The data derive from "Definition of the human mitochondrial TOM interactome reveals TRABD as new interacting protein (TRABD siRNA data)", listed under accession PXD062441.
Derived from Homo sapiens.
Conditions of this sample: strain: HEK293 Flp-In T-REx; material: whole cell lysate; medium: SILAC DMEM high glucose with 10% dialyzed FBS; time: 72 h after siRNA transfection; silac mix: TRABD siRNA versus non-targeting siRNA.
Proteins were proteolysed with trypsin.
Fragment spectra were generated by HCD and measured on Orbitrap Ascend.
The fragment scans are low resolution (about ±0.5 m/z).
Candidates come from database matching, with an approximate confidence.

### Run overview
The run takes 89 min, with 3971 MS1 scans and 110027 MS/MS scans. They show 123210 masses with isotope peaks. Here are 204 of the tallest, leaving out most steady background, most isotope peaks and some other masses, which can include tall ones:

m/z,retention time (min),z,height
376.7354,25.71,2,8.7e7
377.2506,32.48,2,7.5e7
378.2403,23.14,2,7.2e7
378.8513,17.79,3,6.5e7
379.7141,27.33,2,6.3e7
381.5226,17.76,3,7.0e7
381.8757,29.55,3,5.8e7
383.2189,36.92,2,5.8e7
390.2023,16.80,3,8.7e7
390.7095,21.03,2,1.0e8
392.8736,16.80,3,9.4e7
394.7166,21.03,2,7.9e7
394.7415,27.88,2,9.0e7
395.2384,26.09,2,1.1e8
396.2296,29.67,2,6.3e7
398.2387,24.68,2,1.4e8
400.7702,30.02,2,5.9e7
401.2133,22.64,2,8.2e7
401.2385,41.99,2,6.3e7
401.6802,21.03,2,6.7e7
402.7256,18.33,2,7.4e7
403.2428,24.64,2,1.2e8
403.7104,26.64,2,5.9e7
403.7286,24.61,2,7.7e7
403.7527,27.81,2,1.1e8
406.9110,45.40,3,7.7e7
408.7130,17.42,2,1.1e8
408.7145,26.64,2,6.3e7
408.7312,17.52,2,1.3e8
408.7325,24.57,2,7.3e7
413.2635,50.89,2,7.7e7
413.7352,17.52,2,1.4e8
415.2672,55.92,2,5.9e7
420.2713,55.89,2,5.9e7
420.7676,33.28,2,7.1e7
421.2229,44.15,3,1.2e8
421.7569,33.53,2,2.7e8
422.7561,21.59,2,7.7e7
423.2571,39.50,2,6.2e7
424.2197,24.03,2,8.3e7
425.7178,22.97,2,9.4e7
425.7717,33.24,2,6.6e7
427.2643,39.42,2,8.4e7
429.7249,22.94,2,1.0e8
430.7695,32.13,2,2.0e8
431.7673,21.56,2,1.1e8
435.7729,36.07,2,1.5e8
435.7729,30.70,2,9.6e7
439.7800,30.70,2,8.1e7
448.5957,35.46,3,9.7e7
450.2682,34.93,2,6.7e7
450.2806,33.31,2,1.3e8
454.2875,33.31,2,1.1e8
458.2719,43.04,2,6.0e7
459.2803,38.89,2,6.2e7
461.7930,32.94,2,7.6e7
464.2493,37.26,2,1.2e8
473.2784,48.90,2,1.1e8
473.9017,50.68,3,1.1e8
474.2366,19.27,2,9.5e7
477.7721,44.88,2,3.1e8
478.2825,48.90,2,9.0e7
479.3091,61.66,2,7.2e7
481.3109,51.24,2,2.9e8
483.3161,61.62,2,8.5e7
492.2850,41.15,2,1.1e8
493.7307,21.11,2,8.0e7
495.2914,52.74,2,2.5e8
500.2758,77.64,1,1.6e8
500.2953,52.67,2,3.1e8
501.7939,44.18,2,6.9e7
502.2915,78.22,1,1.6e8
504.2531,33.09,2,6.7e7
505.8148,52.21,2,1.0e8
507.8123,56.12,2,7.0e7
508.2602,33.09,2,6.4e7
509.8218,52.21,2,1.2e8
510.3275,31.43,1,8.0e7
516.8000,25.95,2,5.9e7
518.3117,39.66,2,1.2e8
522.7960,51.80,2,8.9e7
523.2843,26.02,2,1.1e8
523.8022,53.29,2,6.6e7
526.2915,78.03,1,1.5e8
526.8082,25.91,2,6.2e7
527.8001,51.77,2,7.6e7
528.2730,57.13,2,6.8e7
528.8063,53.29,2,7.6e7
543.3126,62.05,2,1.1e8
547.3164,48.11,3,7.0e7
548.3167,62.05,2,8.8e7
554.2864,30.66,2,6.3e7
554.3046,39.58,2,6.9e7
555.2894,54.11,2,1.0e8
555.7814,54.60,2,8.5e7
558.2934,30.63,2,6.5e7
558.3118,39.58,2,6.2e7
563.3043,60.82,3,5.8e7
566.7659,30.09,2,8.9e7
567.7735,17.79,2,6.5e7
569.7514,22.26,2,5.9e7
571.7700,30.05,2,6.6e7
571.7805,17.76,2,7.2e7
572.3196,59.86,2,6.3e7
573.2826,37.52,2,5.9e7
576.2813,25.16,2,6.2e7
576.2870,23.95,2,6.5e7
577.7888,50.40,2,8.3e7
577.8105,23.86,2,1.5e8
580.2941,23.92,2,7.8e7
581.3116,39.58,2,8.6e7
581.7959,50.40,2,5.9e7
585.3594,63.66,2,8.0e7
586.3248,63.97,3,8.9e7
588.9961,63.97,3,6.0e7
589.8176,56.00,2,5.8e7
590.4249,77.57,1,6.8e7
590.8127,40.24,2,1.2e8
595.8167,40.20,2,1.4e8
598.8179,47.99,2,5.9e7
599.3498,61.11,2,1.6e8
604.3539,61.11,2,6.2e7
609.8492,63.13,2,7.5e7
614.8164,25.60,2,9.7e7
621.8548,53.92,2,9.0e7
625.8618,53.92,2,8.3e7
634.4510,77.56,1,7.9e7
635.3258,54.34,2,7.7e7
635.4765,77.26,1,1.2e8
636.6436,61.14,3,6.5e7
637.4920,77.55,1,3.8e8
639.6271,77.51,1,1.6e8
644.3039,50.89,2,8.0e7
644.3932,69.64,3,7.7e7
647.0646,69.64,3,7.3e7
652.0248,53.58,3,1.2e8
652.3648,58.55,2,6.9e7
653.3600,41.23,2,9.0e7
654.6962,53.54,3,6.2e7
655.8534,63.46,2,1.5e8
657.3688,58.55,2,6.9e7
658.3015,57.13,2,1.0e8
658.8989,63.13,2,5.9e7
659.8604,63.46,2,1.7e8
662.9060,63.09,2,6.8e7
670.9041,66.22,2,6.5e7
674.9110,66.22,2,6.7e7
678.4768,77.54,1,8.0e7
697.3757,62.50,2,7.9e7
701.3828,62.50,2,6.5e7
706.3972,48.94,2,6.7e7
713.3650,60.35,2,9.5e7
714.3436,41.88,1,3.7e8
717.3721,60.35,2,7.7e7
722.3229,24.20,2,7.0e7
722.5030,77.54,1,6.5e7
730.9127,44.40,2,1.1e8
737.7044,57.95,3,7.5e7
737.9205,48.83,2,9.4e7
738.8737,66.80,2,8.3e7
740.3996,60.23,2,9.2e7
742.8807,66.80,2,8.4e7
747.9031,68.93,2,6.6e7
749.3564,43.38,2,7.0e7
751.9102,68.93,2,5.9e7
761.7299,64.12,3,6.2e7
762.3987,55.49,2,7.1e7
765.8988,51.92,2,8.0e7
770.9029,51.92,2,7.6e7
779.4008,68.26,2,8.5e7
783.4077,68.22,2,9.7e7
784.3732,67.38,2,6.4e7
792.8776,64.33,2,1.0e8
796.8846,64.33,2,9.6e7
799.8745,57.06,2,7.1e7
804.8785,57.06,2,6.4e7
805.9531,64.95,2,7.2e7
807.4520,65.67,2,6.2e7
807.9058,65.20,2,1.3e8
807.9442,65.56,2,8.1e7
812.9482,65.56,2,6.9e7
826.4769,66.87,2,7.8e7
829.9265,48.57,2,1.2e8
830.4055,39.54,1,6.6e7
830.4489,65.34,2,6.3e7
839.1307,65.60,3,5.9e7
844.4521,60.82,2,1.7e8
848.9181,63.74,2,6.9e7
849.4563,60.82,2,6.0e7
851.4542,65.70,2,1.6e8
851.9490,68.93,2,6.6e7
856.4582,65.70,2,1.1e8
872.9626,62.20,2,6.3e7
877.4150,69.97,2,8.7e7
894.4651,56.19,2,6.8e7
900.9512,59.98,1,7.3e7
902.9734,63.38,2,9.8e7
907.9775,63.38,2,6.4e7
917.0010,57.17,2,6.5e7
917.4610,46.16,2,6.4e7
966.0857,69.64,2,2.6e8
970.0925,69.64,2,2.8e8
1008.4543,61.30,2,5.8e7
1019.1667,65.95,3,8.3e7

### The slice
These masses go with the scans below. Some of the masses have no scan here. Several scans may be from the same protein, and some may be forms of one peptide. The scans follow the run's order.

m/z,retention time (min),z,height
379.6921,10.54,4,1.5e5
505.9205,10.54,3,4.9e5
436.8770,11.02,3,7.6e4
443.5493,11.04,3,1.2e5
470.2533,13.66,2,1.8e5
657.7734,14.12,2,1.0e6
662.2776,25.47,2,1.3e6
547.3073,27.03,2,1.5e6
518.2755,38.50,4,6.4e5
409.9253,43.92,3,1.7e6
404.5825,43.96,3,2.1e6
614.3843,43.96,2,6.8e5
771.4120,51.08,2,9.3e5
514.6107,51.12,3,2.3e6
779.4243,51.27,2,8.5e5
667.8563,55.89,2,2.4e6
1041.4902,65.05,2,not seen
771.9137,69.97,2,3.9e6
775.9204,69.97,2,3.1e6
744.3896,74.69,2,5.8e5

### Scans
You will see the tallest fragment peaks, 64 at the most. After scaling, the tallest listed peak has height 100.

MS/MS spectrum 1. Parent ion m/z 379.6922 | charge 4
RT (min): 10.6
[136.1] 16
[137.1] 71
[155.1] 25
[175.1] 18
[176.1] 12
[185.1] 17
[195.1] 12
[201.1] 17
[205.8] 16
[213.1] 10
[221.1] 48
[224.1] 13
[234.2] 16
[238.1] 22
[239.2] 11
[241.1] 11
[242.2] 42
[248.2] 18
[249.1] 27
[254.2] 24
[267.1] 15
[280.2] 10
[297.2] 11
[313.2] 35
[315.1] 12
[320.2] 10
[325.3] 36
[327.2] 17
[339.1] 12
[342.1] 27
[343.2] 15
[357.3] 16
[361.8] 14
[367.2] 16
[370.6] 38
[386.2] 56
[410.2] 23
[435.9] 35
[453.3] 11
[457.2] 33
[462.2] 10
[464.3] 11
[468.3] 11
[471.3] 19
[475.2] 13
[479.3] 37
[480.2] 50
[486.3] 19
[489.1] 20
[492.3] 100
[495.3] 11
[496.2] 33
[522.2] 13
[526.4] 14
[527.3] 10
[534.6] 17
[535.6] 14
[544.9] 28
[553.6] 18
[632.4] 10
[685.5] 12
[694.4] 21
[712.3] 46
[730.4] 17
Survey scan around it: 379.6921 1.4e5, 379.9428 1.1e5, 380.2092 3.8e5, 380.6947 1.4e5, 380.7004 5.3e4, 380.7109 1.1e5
Suggested sequence: AR[+10.0083]EETDK[+8.0142]EEPASK[+8.0142] - 99%
Protein: Lupus La protein (SSB, P05455)
Peak labels: y1 = 155.1; y2 = 242.2; y3 = 313.2; y4 = 410.2; b2 = 238.1; b3 = 367.2; b4 = 496.2; b6 = 712.3; y1-H2O = 137.1; y5-NH3 = 522.2; b2-NH3 = 221.1; b8-H2O²⁺ = 480.2

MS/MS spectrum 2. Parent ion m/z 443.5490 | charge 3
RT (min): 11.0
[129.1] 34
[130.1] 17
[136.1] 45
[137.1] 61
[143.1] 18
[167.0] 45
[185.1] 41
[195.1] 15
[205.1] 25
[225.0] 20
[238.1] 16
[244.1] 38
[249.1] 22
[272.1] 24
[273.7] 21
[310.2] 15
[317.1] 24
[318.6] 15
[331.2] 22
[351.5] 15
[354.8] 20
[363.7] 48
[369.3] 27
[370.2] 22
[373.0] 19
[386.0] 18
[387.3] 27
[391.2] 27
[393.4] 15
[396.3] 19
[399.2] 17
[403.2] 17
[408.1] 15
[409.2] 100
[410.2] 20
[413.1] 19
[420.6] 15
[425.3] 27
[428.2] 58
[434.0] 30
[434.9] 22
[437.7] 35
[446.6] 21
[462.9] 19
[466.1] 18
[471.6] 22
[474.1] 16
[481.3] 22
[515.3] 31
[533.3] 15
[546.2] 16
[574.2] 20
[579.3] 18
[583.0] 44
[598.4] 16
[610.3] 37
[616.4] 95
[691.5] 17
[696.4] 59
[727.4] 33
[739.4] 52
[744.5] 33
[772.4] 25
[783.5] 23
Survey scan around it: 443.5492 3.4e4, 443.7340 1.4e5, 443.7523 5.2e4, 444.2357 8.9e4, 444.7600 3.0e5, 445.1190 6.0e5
Suggested sequence: YGR[+10.0083]PPDSHHSR[+10.0083] - 99%
Protein: Serine/arginine-rich splicing factor 2 (SRSF2, Q01130)
Peak labels: y1 = 185.1; y2 = 272.1; y3 = 409.2; y4 = 546.2; y5²⁺ = 317.1; b3 = 387.3; b6 = 696.4; b7 = 783.5; y3-H2O = 391.2; prec-H2O³⁺ = 437.7; imm(Y) = 136.1; y3 M+1 = 410.2

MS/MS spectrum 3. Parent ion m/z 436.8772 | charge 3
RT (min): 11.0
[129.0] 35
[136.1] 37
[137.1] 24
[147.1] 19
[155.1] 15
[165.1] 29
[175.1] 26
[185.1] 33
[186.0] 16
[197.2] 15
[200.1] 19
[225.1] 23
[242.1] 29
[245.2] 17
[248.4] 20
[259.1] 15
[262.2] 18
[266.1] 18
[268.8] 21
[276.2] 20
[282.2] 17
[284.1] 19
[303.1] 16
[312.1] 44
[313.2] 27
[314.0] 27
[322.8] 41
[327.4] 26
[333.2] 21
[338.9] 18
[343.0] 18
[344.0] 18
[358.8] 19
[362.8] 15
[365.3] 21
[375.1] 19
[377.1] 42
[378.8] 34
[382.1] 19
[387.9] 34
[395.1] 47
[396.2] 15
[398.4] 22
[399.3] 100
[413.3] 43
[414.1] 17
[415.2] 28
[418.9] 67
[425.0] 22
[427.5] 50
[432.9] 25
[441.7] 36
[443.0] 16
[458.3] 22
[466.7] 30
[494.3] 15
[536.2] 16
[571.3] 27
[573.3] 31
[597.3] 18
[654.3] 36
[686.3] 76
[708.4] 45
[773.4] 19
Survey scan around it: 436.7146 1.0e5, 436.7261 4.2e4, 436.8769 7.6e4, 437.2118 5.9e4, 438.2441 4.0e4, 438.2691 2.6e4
Suggested sequence: YGRPPDSHHSR - 99%
Protein: Serine/arginine-rich splicing factor 2 (SRSF2, Q01130)
Peak labels: y1 = 175.1; y2 = 262.2; y3 = 399.3; y4 = 536.2; y5²⁺ = 312.1; y8²⁺ = 466.7; y10²⁺ = 573.3; b3 = 377.1; b5 = 571.3; b6 = 686.3; b7 = 773.4; imm(Y) = 136.1

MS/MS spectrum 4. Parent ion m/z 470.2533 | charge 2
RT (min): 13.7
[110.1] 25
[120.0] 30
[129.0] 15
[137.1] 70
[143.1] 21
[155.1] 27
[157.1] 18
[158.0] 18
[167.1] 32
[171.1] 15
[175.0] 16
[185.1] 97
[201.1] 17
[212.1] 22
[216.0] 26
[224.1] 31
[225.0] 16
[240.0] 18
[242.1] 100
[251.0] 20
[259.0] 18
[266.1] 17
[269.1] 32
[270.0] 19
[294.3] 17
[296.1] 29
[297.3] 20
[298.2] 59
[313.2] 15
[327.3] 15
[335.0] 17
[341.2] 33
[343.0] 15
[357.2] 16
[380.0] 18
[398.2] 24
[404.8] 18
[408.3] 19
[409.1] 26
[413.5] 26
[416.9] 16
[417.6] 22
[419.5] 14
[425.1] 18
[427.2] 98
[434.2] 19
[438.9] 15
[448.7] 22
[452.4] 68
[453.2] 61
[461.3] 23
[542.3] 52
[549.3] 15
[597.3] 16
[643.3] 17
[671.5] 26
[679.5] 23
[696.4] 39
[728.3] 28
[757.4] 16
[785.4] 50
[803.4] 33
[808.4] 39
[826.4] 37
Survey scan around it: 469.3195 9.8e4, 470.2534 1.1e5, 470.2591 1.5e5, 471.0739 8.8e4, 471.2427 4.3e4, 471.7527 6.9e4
Suggested sequence: IFR[+10.0083]DEGGK[+8.0142] - 99%
Protein: ADP/ATP translocase 3 (SLC25A6, P12236)
Peak labels: y1 = 155.1; y2 = 212.1; y3 = 269.1; y4 = 398.2; y6 = 679.5; y7 = 826.4; b3 = 427.2; b4 = 542.3; b6 = 728.3; b7 = 785.4; y1-H2O = 137.1; b3-H2O = 409.1; prec-H2O²⁺ = 461.3; imm(F) = 120.0

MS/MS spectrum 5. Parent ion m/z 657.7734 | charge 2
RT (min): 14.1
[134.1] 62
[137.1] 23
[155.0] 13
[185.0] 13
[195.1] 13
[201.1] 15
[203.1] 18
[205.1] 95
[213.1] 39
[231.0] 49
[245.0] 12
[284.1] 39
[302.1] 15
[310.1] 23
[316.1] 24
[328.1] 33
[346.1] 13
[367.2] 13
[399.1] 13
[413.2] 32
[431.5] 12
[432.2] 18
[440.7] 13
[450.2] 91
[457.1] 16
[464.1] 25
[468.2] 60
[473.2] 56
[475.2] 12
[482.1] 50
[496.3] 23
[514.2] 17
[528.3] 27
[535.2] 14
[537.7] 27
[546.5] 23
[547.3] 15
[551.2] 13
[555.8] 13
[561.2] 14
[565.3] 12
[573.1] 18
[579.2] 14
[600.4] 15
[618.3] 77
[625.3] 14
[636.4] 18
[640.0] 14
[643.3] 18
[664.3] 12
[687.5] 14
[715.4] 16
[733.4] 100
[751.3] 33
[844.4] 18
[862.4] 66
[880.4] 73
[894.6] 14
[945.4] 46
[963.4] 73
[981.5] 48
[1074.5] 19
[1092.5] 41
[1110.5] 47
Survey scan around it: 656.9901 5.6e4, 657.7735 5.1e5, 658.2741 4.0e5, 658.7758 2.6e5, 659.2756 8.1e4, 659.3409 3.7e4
Suggested sequence: ESK[+8.0142]DPADETEAD - 99%
Protein: Stathmin (STMN1, P16949)
Peak labels: y1 = 134.1; y2 = 205.1; b4 = 468.2; b5 = 565.3; b6 = 636.4; b7 = 751.3; b8 = 880.4; b8²⁺ = 440.7; b9 = 981.5; b10 = 1110.5; b10²⁺ = 555.8; y3-H2O = 316.1; b4-H2O = 450.2; b6-H2O = 618.3; b7-H2O = 733.4; b8-H2O = 862.4; b9-H2O = 963.4; b10-H2O = 1092.5

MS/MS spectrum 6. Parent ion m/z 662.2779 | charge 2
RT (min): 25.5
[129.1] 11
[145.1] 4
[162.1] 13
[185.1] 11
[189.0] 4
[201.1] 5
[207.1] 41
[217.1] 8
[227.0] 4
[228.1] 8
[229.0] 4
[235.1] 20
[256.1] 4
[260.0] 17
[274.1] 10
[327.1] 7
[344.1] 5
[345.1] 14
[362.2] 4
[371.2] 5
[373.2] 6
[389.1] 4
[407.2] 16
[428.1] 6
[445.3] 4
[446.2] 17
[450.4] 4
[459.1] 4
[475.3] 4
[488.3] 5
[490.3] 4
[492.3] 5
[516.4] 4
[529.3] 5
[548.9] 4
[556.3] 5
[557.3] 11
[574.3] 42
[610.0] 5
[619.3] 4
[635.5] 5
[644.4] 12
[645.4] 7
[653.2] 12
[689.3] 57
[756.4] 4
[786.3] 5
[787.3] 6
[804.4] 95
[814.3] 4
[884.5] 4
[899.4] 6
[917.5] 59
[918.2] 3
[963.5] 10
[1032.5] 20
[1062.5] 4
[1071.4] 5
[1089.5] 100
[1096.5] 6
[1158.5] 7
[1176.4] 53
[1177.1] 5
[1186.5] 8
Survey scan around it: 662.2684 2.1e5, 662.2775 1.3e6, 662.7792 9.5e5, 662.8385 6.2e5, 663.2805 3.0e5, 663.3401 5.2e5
Suggested sequence: FSGDLDDQTC[+57.0215]R[+10.0083] - 99%
Protein: Lupus La protein (SSB, P05455)
Peak labels: y1 = 185.1; y2 = 345.1; y3 = 446.2; y4 = 574.3; y5 = 689.3; y6 = 804.4; y7 = 917.5; y8 = 1032.5; y9 = 1089.5; y10 = 1176.4; b2 = 235.1; b4 = 407.2; y2-H2O = 327.1; y4-H2O = 556.3; y4-NH3 = 557.3; y6-H2O = 786.3; y6-NH3 = 787.3; y7-H2O = 899.4; y9-H2O = 1071.4; y10-H2O = 1158.5; b2-H2O = 217.1; b3-H2O = 274.1; b4-H2O = 389.1; a2 = 207.1; a5 = 492.3; prec-H2O²⁺ = 653.2

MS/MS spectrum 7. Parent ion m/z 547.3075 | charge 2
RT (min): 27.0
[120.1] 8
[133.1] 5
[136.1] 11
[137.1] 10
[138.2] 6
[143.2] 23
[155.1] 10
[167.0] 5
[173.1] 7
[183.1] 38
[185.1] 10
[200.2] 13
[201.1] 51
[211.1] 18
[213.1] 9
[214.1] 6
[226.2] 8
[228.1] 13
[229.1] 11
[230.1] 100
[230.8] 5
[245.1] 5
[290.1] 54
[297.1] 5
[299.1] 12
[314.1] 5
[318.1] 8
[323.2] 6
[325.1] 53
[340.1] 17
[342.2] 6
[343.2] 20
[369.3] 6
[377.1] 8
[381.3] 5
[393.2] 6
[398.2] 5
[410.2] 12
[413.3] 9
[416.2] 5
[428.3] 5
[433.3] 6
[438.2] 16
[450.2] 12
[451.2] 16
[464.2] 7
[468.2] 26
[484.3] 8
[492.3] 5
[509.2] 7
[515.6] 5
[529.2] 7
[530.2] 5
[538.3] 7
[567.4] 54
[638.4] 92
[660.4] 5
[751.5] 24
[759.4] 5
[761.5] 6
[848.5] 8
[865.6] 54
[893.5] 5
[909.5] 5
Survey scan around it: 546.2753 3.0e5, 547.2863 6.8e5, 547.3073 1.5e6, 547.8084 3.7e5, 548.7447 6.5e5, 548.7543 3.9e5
Suggested sequence: EVNLAVQNAK[+8.0142] - 99%
Protein: 4-trimethylaminobutyraldehyde dehydrogenase (ALDH9A1, P49189)
Peak labels: y1 = 155.1; y2 = 226.2; y3 = 340.1; y4 = 468.2; y5 = 567.4; y6 = 638.4; y7 = 751.5; y8 = 865.6; y8²⁺ = 433.3; b2 = 229.1; b3 = 343.2; y3-NH3 = 323.2; y4-H2O = 450.2; y4-NH3 = 451.2; y8-NH3 = 848.5; b2-H2O = 211.1; b3-H2O = 325.1; b4-H2O = 438.2; b5-H2O = 509.2; a2 = 201.1; a4 = 428.3; prec-H2O²⁺ = 538.3

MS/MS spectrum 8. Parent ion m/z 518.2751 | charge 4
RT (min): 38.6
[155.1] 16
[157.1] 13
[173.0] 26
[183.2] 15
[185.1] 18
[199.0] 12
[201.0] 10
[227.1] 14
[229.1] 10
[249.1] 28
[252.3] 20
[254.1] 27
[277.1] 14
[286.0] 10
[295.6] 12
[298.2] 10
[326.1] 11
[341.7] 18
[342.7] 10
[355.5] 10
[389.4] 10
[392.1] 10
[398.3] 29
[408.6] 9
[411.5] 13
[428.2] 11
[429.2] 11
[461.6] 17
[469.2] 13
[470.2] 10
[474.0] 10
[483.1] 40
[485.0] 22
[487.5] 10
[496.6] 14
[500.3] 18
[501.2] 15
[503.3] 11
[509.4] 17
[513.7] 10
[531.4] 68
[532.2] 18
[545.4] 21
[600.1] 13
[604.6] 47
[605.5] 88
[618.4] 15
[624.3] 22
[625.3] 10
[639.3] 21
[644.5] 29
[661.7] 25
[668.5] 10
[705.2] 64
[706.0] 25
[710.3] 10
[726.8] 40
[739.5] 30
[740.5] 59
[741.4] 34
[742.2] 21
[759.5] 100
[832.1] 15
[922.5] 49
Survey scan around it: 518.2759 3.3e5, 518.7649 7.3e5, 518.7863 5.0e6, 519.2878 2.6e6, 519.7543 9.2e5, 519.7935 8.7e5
Suggested sequence: SPSK[+8.0142]PLPEVTDEYK[+8.0142]NDVK[+8.0142] - 99%
Protein: Lupus La protein (SSB, P05455)
Peak labels: y1 = 155.1; y2 = 254.1; y4 = 483.1; y14²⁺ = 832.1; b2 = 185.1; b6 = 618.4; a2 = 157.1; y12²⁺ or b13²⁺ = 726.8

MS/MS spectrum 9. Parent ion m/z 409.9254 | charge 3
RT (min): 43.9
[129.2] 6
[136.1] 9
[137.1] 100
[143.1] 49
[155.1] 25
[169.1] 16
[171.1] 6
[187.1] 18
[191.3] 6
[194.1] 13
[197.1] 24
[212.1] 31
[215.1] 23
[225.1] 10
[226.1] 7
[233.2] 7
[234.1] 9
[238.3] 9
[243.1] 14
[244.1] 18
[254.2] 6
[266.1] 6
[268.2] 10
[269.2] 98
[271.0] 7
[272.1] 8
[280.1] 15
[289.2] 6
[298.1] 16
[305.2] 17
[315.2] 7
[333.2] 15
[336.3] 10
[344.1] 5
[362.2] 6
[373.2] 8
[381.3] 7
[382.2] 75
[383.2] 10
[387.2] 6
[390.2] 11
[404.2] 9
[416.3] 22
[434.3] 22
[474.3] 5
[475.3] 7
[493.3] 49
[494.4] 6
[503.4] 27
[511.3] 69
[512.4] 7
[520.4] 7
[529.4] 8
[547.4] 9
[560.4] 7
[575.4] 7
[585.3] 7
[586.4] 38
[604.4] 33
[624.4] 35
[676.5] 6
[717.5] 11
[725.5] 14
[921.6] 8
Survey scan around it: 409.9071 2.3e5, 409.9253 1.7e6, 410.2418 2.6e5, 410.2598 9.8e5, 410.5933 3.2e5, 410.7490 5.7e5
Suggested sequence: GIK[+8.0142]PVTLELGGK[+8.0142] - 99%
Protein: 4-trimethylaminobutyraldehyde dehydrogenase (ALDH9A1, P49189)
Peak labels: y1 = 155.1; y2 = 212.1; y3 = 269.2; y4 = 382.2; y5 = 511.3; y6 = 624.4; y7 = 725.5; y9 = 921.6; y10²⁺ = 529.4; b2 = 171.1; b4 = 404.2; b5 = 503.4; b6 = 604.4; b7 = 717.5; y1-H2O = 137.1; y2-H2O = 194.1; y5-H2O = 493.3; y10-H2O²⁺ = 520.4; b3-H2O = 289.2; b4-NH3 = 387.2; a2 = 143.1; a5 = 475.3; y4 M+1 = 383.2; y5 M+1 = 512.4

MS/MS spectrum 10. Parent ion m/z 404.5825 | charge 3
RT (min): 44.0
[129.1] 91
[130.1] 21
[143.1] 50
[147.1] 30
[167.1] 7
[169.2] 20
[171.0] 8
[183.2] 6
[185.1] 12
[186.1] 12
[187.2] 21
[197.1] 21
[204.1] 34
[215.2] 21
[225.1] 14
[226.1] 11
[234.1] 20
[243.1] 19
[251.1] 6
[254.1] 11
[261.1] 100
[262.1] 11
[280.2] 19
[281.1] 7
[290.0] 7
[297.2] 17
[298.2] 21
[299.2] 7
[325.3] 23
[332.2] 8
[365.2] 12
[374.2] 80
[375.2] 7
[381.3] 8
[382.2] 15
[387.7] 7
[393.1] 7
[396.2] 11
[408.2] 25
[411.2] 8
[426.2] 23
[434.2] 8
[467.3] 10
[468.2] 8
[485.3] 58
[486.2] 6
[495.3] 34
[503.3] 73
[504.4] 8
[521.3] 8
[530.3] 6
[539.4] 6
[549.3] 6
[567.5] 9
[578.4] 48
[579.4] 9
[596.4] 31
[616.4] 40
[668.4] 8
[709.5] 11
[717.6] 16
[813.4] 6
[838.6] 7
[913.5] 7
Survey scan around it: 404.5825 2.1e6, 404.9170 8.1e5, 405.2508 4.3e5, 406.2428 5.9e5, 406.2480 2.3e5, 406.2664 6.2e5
Suggested sequence: GIKPVTLELGGK - 99%
Protein: 4-trimethylaminobutyraldehyde dehydrogenase (ALDH9A1, P49189)
Peak labels: y1 = 147.1; y2 = 204.1; y3 = 261.1; y4 = 374.2; y5 = 503.3; y6 = 616.4; y9 = 913.5; y10²⁺ = 521.3; b2 = 171.0; b4 = 396.2; b5 = 495.3; b6 = 596.4; b7 = 709.5; b8 = 838.6; y1-H2O = 129.1; y3-H2O = 243.1; y5-H2O = 485.3; a2 = 143.1; a5 or b9-H2O²⁺ = 467.3; y4 M+1 = 375.2; y5-H2O M+1 = 486.2; y5 M+1 = 504.4

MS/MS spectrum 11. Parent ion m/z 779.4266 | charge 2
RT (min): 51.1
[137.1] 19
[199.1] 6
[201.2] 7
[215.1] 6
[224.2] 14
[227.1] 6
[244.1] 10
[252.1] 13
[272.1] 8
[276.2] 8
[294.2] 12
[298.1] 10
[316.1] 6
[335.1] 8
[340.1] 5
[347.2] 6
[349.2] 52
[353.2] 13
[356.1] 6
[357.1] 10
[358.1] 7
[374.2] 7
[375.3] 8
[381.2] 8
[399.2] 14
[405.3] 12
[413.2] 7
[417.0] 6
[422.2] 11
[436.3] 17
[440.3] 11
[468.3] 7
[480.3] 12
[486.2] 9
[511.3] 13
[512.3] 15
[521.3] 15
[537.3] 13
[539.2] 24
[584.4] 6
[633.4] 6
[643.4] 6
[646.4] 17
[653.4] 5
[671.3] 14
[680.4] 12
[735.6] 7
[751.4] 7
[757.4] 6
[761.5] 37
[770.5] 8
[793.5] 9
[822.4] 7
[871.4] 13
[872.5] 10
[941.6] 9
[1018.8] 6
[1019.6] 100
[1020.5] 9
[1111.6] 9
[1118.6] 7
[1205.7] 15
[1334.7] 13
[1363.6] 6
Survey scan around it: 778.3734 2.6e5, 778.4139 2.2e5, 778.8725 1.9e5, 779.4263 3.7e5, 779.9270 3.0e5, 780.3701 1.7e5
Suggested sequence: SK[+8.0142]ESVPEFPLSPPK[+8.0142] - 99%
Protein: Stathmin (STMN1, P16949)
Peak labels: y2 = 252.1; y3 = 349.2; y4 = 436.3; y6 = 646.4; y7 = 793.5; y9 = 1019.6; y10 = 1118.6; y11 = 1205.7; y12 = 1334.7; b2 = 224.2; b3 = 353.2; b4 = 440.3; b5 = 539.2; y1-H2O = 137.1; b3-H2O = 335.1; b4-H2O = 422.2; b5-H2O = 521.3; a5 = 511.3; prec-H2O²⁺ = 770.5; y9 M+1 = 1020.5

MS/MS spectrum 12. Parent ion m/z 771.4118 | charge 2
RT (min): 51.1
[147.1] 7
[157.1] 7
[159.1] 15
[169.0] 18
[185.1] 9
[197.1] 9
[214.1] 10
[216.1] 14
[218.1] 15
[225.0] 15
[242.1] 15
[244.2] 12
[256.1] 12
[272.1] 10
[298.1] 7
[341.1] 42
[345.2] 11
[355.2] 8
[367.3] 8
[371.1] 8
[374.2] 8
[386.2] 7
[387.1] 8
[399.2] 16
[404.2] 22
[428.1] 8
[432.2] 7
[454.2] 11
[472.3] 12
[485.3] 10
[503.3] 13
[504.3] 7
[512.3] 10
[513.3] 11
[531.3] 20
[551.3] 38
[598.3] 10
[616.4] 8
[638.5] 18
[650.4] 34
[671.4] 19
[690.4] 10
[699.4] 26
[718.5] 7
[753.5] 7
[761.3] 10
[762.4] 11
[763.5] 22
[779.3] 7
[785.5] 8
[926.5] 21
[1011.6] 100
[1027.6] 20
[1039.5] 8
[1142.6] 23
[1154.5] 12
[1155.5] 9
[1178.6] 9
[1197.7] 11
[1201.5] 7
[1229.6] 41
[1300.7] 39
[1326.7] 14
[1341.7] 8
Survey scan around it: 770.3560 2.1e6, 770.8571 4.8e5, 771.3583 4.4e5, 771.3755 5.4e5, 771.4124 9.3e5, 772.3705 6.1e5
Suggested sequence: SKESVPEFPLSPPK - 99%
Protein: Stathmin (STMN1, P16949)
Peak labels: y1 = 147.1; y2 = 244.2; y3 = 341.1; y4 = 428.1; y6 = 638.5; y7 = 785.5; y9 = 1011.6; y11 = 1197.7; y12 = 1326.7; b2 = 216.1; b3 = 345.2; b4 = 432.2; b5 = 531.3; b11 = 1201.5; b5-H2O = 513.3; a4 = 404.2; a5 = 503.3; prec-H2O²⁺ = 762.4

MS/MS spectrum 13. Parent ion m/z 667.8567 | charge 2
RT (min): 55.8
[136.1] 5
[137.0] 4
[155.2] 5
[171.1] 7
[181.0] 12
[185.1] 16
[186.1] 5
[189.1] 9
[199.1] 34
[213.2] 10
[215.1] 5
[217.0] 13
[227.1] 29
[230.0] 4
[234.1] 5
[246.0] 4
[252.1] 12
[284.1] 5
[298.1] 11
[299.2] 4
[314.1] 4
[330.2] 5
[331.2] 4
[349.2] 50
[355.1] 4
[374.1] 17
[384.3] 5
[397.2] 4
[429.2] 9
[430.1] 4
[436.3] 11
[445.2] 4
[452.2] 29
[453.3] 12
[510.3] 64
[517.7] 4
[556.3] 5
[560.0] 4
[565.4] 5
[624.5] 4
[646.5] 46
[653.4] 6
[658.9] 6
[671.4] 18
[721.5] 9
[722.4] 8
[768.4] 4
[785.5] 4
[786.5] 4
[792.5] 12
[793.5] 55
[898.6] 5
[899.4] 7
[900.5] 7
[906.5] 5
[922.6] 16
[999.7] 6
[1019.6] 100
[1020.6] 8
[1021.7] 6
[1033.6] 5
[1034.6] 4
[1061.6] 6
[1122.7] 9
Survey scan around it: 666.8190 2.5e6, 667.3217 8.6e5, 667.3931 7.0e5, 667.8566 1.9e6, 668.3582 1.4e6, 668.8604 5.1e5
Compared with scan 11, the neutral mass is about 223.14 Da lighter. Shared peaks include scan 11's y2, y3, y4, y6, y7 and y9. Shifted by that mass: scan 11's b4 to 217.0 (b2 here).
Suggested sequence: ESVPEFPLSPPK[+8.0142] - 99%
Protein: Stathmin (STMN1, P16949)
Peak labels: y1 = 155.2; y2 = 252.1; y3 = 349.2; y4 = 436.3; y6 = 646.5; y7 = 793.5; y8 = 922.6; y9 = 1019.6; y9²⁺ = 510.3; y10²⁺ = 560.0; b2 = 217.0; b7 = 786.5; b8 = 899.4; y2-H2O = 234.1; b2-H2O = 199.1; b3-H2O = 298.1; b6-H2O = 671.4; b7-H2O = 768.4; a2 = 189.1; prec-H2O²⁺ = 658.9; y9 M+1 = 1020.6

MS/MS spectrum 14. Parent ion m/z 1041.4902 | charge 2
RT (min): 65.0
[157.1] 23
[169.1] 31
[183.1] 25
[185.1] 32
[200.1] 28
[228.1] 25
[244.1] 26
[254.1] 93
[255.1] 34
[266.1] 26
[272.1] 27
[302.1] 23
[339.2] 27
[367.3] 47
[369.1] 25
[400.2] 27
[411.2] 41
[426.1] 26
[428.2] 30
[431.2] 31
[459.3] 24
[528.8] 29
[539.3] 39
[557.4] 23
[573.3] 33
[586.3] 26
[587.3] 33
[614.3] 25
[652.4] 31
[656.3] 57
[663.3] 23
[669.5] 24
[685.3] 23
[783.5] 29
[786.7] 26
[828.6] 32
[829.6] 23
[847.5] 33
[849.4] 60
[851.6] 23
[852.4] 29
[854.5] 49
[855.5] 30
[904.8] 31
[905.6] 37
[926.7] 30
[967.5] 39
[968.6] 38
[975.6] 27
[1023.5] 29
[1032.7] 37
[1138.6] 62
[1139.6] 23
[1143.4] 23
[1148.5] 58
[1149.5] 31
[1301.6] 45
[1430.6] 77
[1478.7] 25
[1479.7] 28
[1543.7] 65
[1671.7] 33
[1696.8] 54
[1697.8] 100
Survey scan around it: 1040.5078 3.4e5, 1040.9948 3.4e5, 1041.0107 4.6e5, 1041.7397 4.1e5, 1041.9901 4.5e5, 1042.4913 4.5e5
Suggested sequence: IC[+57.0215]HQIEYYFGDFNLPR[+10.0083] - 99%
Protein: Lupus La protein (SSB, P05455)
Peak labels: y1 = 185.1; y5 = 656.3; y7 = 828.6; y8 = 975.6; y9 = 1138.6; y10 = 1301.6; y11 = 1430.6; y12 = 1543.7; y13 = 1671.7; y14²⁺ = 904.8; b3 = 411.2; b4 = 539.3; b5 = 652.4; prec-H2O²⁺ = 1032.7; y9 M+1 = 1139.6

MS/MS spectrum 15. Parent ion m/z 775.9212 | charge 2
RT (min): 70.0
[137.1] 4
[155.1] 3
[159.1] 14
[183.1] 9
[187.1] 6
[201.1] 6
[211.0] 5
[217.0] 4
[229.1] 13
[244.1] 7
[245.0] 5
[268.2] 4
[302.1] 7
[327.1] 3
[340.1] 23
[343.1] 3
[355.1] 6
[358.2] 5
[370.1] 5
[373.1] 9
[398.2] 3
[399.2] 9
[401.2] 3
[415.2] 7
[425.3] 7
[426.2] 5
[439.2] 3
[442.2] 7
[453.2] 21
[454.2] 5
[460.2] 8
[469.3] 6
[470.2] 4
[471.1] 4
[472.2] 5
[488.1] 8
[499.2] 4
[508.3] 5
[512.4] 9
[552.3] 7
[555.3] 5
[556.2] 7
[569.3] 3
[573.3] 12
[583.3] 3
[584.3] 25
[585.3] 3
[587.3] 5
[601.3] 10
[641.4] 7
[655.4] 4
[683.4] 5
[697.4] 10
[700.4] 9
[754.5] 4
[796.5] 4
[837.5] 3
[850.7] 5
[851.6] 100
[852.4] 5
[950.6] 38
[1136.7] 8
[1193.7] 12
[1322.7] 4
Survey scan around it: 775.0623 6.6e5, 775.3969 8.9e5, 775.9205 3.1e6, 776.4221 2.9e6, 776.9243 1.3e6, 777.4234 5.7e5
Suggested sequence: LDEGWVPLEIMIK[+8.0142] - 99%
Protein: Lupus La protein (SSB, P05455)
Peak labels: y1 = 155.1; y2 = 268.2; y3 = 399.2; y4 = 512.4; y5 = 641.4; y6 = 754.5; y7 = 851.6; y8 = 950.6; y9 = 1136.7; y10 = 1193.7; y11 = 1322.7; b2 = 229.1; b3 = 358.2; b4 = 415.2; b5 = 601.3; b6 = 700.4; y1-H2O = 137.1; b2-H2O = 211.0; b3-H2O = 340.1; b4-NH3 = 398.2; b5-H2O = 583.3; a2 = 201.1; a5 = 573.3; imm(W) = 159.1; y7 M+1 = 852.4

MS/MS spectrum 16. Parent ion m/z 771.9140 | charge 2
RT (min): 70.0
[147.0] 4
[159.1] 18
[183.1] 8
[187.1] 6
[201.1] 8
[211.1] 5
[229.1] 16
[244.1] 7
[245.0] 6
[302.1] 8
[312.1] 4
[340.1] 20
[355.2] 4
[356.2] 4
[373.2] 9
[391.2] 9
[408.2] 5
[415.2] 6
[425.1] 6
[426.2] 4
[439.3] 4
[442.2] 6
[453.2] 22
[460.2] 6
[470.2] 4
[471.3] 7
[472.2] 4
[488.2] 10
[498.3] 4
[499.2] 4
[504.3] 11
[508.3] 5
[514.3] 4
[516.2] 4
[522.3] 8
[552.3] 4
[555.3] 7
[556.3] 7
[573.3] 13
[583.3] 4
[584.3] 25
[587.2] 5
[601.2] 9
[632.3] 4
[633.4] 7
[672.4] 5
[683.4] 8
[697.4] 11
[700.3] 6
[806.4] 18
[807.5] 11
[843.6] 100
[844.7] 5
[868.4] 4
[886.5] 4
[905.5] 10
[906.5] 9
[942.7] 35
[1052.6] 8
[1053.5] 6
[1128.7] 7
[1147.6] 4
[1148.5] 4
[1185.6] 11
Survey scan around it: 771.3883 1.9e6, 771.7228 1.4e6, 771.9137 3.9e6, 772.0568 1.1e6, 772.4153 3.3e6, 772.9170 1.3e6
Relative to scan 15, this peptide measures about 8.01 Da lighter. Recurring here: that scan's b2, b4, b5 and b6. Moved by the same mass: scan 15's y1 to 147.0, y3 to 391.2, y4 to 504.3, y5 to 633.4, y7 to 843.6.
Suggested sequence: LDEGWVPLEIMIK - 99%
Protein: Lupus La protein (SSB, P05455)
Peak labels: y1 = 147.0; y3 = 391.2; y4 = 504.3; y5 = 633.4; y7 = 843.6; y8 = 942.7; y9 = 1128.7; y10 = 1185.6; b2 = 229.1; b4 = 415.2; b5 = 601.2; b6 = 700.3; y3-H2O = 373.2; b2-H2O = 211.1; b3-H2O = 340.1; b5-H2O = 583.3; a2 = 201.1; a5 = 573.3; a6 = 672.4; y10-H2O²⁺ or b5-NH3 = 584.3; imm(W) = 159.1; y7 M+1 = 844.7

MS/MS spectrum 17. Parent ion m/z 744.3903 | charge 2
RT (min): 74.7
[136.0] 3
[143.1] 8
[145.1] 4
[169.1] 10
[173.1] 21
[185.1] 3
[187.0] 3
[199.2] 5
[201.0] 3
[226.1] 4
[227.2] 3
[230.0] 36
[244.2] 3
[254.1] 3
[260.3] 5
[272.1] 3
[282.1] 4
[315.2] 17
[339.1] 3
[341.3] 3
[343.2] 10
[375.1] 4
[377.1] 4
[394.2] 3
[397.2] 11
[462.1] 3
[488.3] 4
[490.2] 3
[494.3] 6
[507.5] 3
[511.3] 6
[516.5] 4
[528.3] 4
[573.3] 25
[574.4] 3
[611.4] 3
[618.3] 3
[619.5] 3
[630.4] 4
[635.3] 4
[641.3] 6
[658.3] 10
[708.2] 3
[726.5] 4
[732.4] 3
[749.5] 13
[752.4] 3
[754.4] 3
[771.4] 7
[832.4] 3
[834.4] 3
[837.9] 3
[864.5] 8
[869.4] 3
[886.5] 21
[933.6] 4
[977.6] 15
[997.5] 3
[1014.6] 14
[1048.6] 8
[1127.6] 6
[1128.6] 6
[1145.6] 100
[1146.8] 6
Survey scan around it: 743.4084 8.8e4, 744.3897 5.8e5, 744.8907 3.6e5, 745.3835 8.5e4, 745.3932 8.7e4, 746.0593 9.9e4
Suggested sequence: no confident match

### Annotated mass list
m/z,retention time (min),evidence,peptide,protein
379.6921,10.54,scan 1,AR[+10.0083]EETDK[+8.0142]EEPASK[+8.0142],SSB
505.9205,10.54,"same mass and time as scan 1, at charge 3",AR[+10.0083]EETDK[+8.0142]EEPASK[+8.0142],SSB
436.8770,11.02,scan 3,YGRPPDSHHSR,SRSF2
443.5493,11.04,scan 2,YGR[+10.0083]PPDSHHSR[+10.0083],SRSF2
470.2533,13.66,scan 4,IFR[+10.0083]DEGGK[+8.0142],SLC25A6
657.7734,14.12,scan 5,ESK[+8.0142]DPADETEAD,STMN1
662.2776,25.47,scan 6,FSGDLDDQTC[+57.0215]R[+10.0083],SSB
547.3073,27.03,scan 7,EVNLAVQNAK[+8.0142],ALDH9A1
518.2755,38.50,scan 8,SPSK[+8.0142]PLPEVTDEYK[+8.0142]NDVK[+8.0142],SSB
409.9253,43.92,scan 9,GIK[+8.0142]PVTLELGGK[+8.0142],ALDH9A1
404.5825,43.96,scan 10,GIKPVTLELGGK,ALDH9A1
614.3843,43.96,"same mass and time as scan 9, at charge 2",GIK[+8.0142]PVTLELGGK[+8.0142],ALDH9A1
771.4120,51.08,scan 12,SKESVPEFPLSPPK,STMN1
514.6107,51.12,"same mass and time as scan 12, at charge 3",SKESVPEFPLSPPK,STMN1
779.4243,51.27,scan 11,SK[+8.0142]ESVPEFPLSPPK[+8.0142],STMN1
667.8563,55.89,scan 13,ESVPEFPLSPPK[+8.0142],STMN1
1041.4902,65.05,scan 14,IC[+57.0215]HQIEYYFGDFNLPR[+10.0083],SSB
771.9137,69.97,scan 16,LDEGWVPLEIMIK,SSB
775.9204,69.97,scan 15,LDEGWVPLEIMIK[+8.0142],SSB
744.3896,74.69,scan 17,unknown,-

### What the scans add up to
- Scans 1, 6, 8, 14, 15 and 16: 5 peptides of Lupus La protein (SSB, P05455). These scans cover residues 17-32, 42-54, 92-109, 236-246 and 385-397 of its 408 residues.
- Scans 5, 11, 12 and 13: 3 peptides of Stathmin (STMN1, P16949). These scans cover residues 28-41 and 138-149 of its 149 residues.
- Scans 7, 9 and 10: 2 peptides of 4-trimethylaminobutyraldehyde dehydrogenase (ALDH9A1, P49189). These scans cover residues 50-59 and 247-258 of its 494 residues.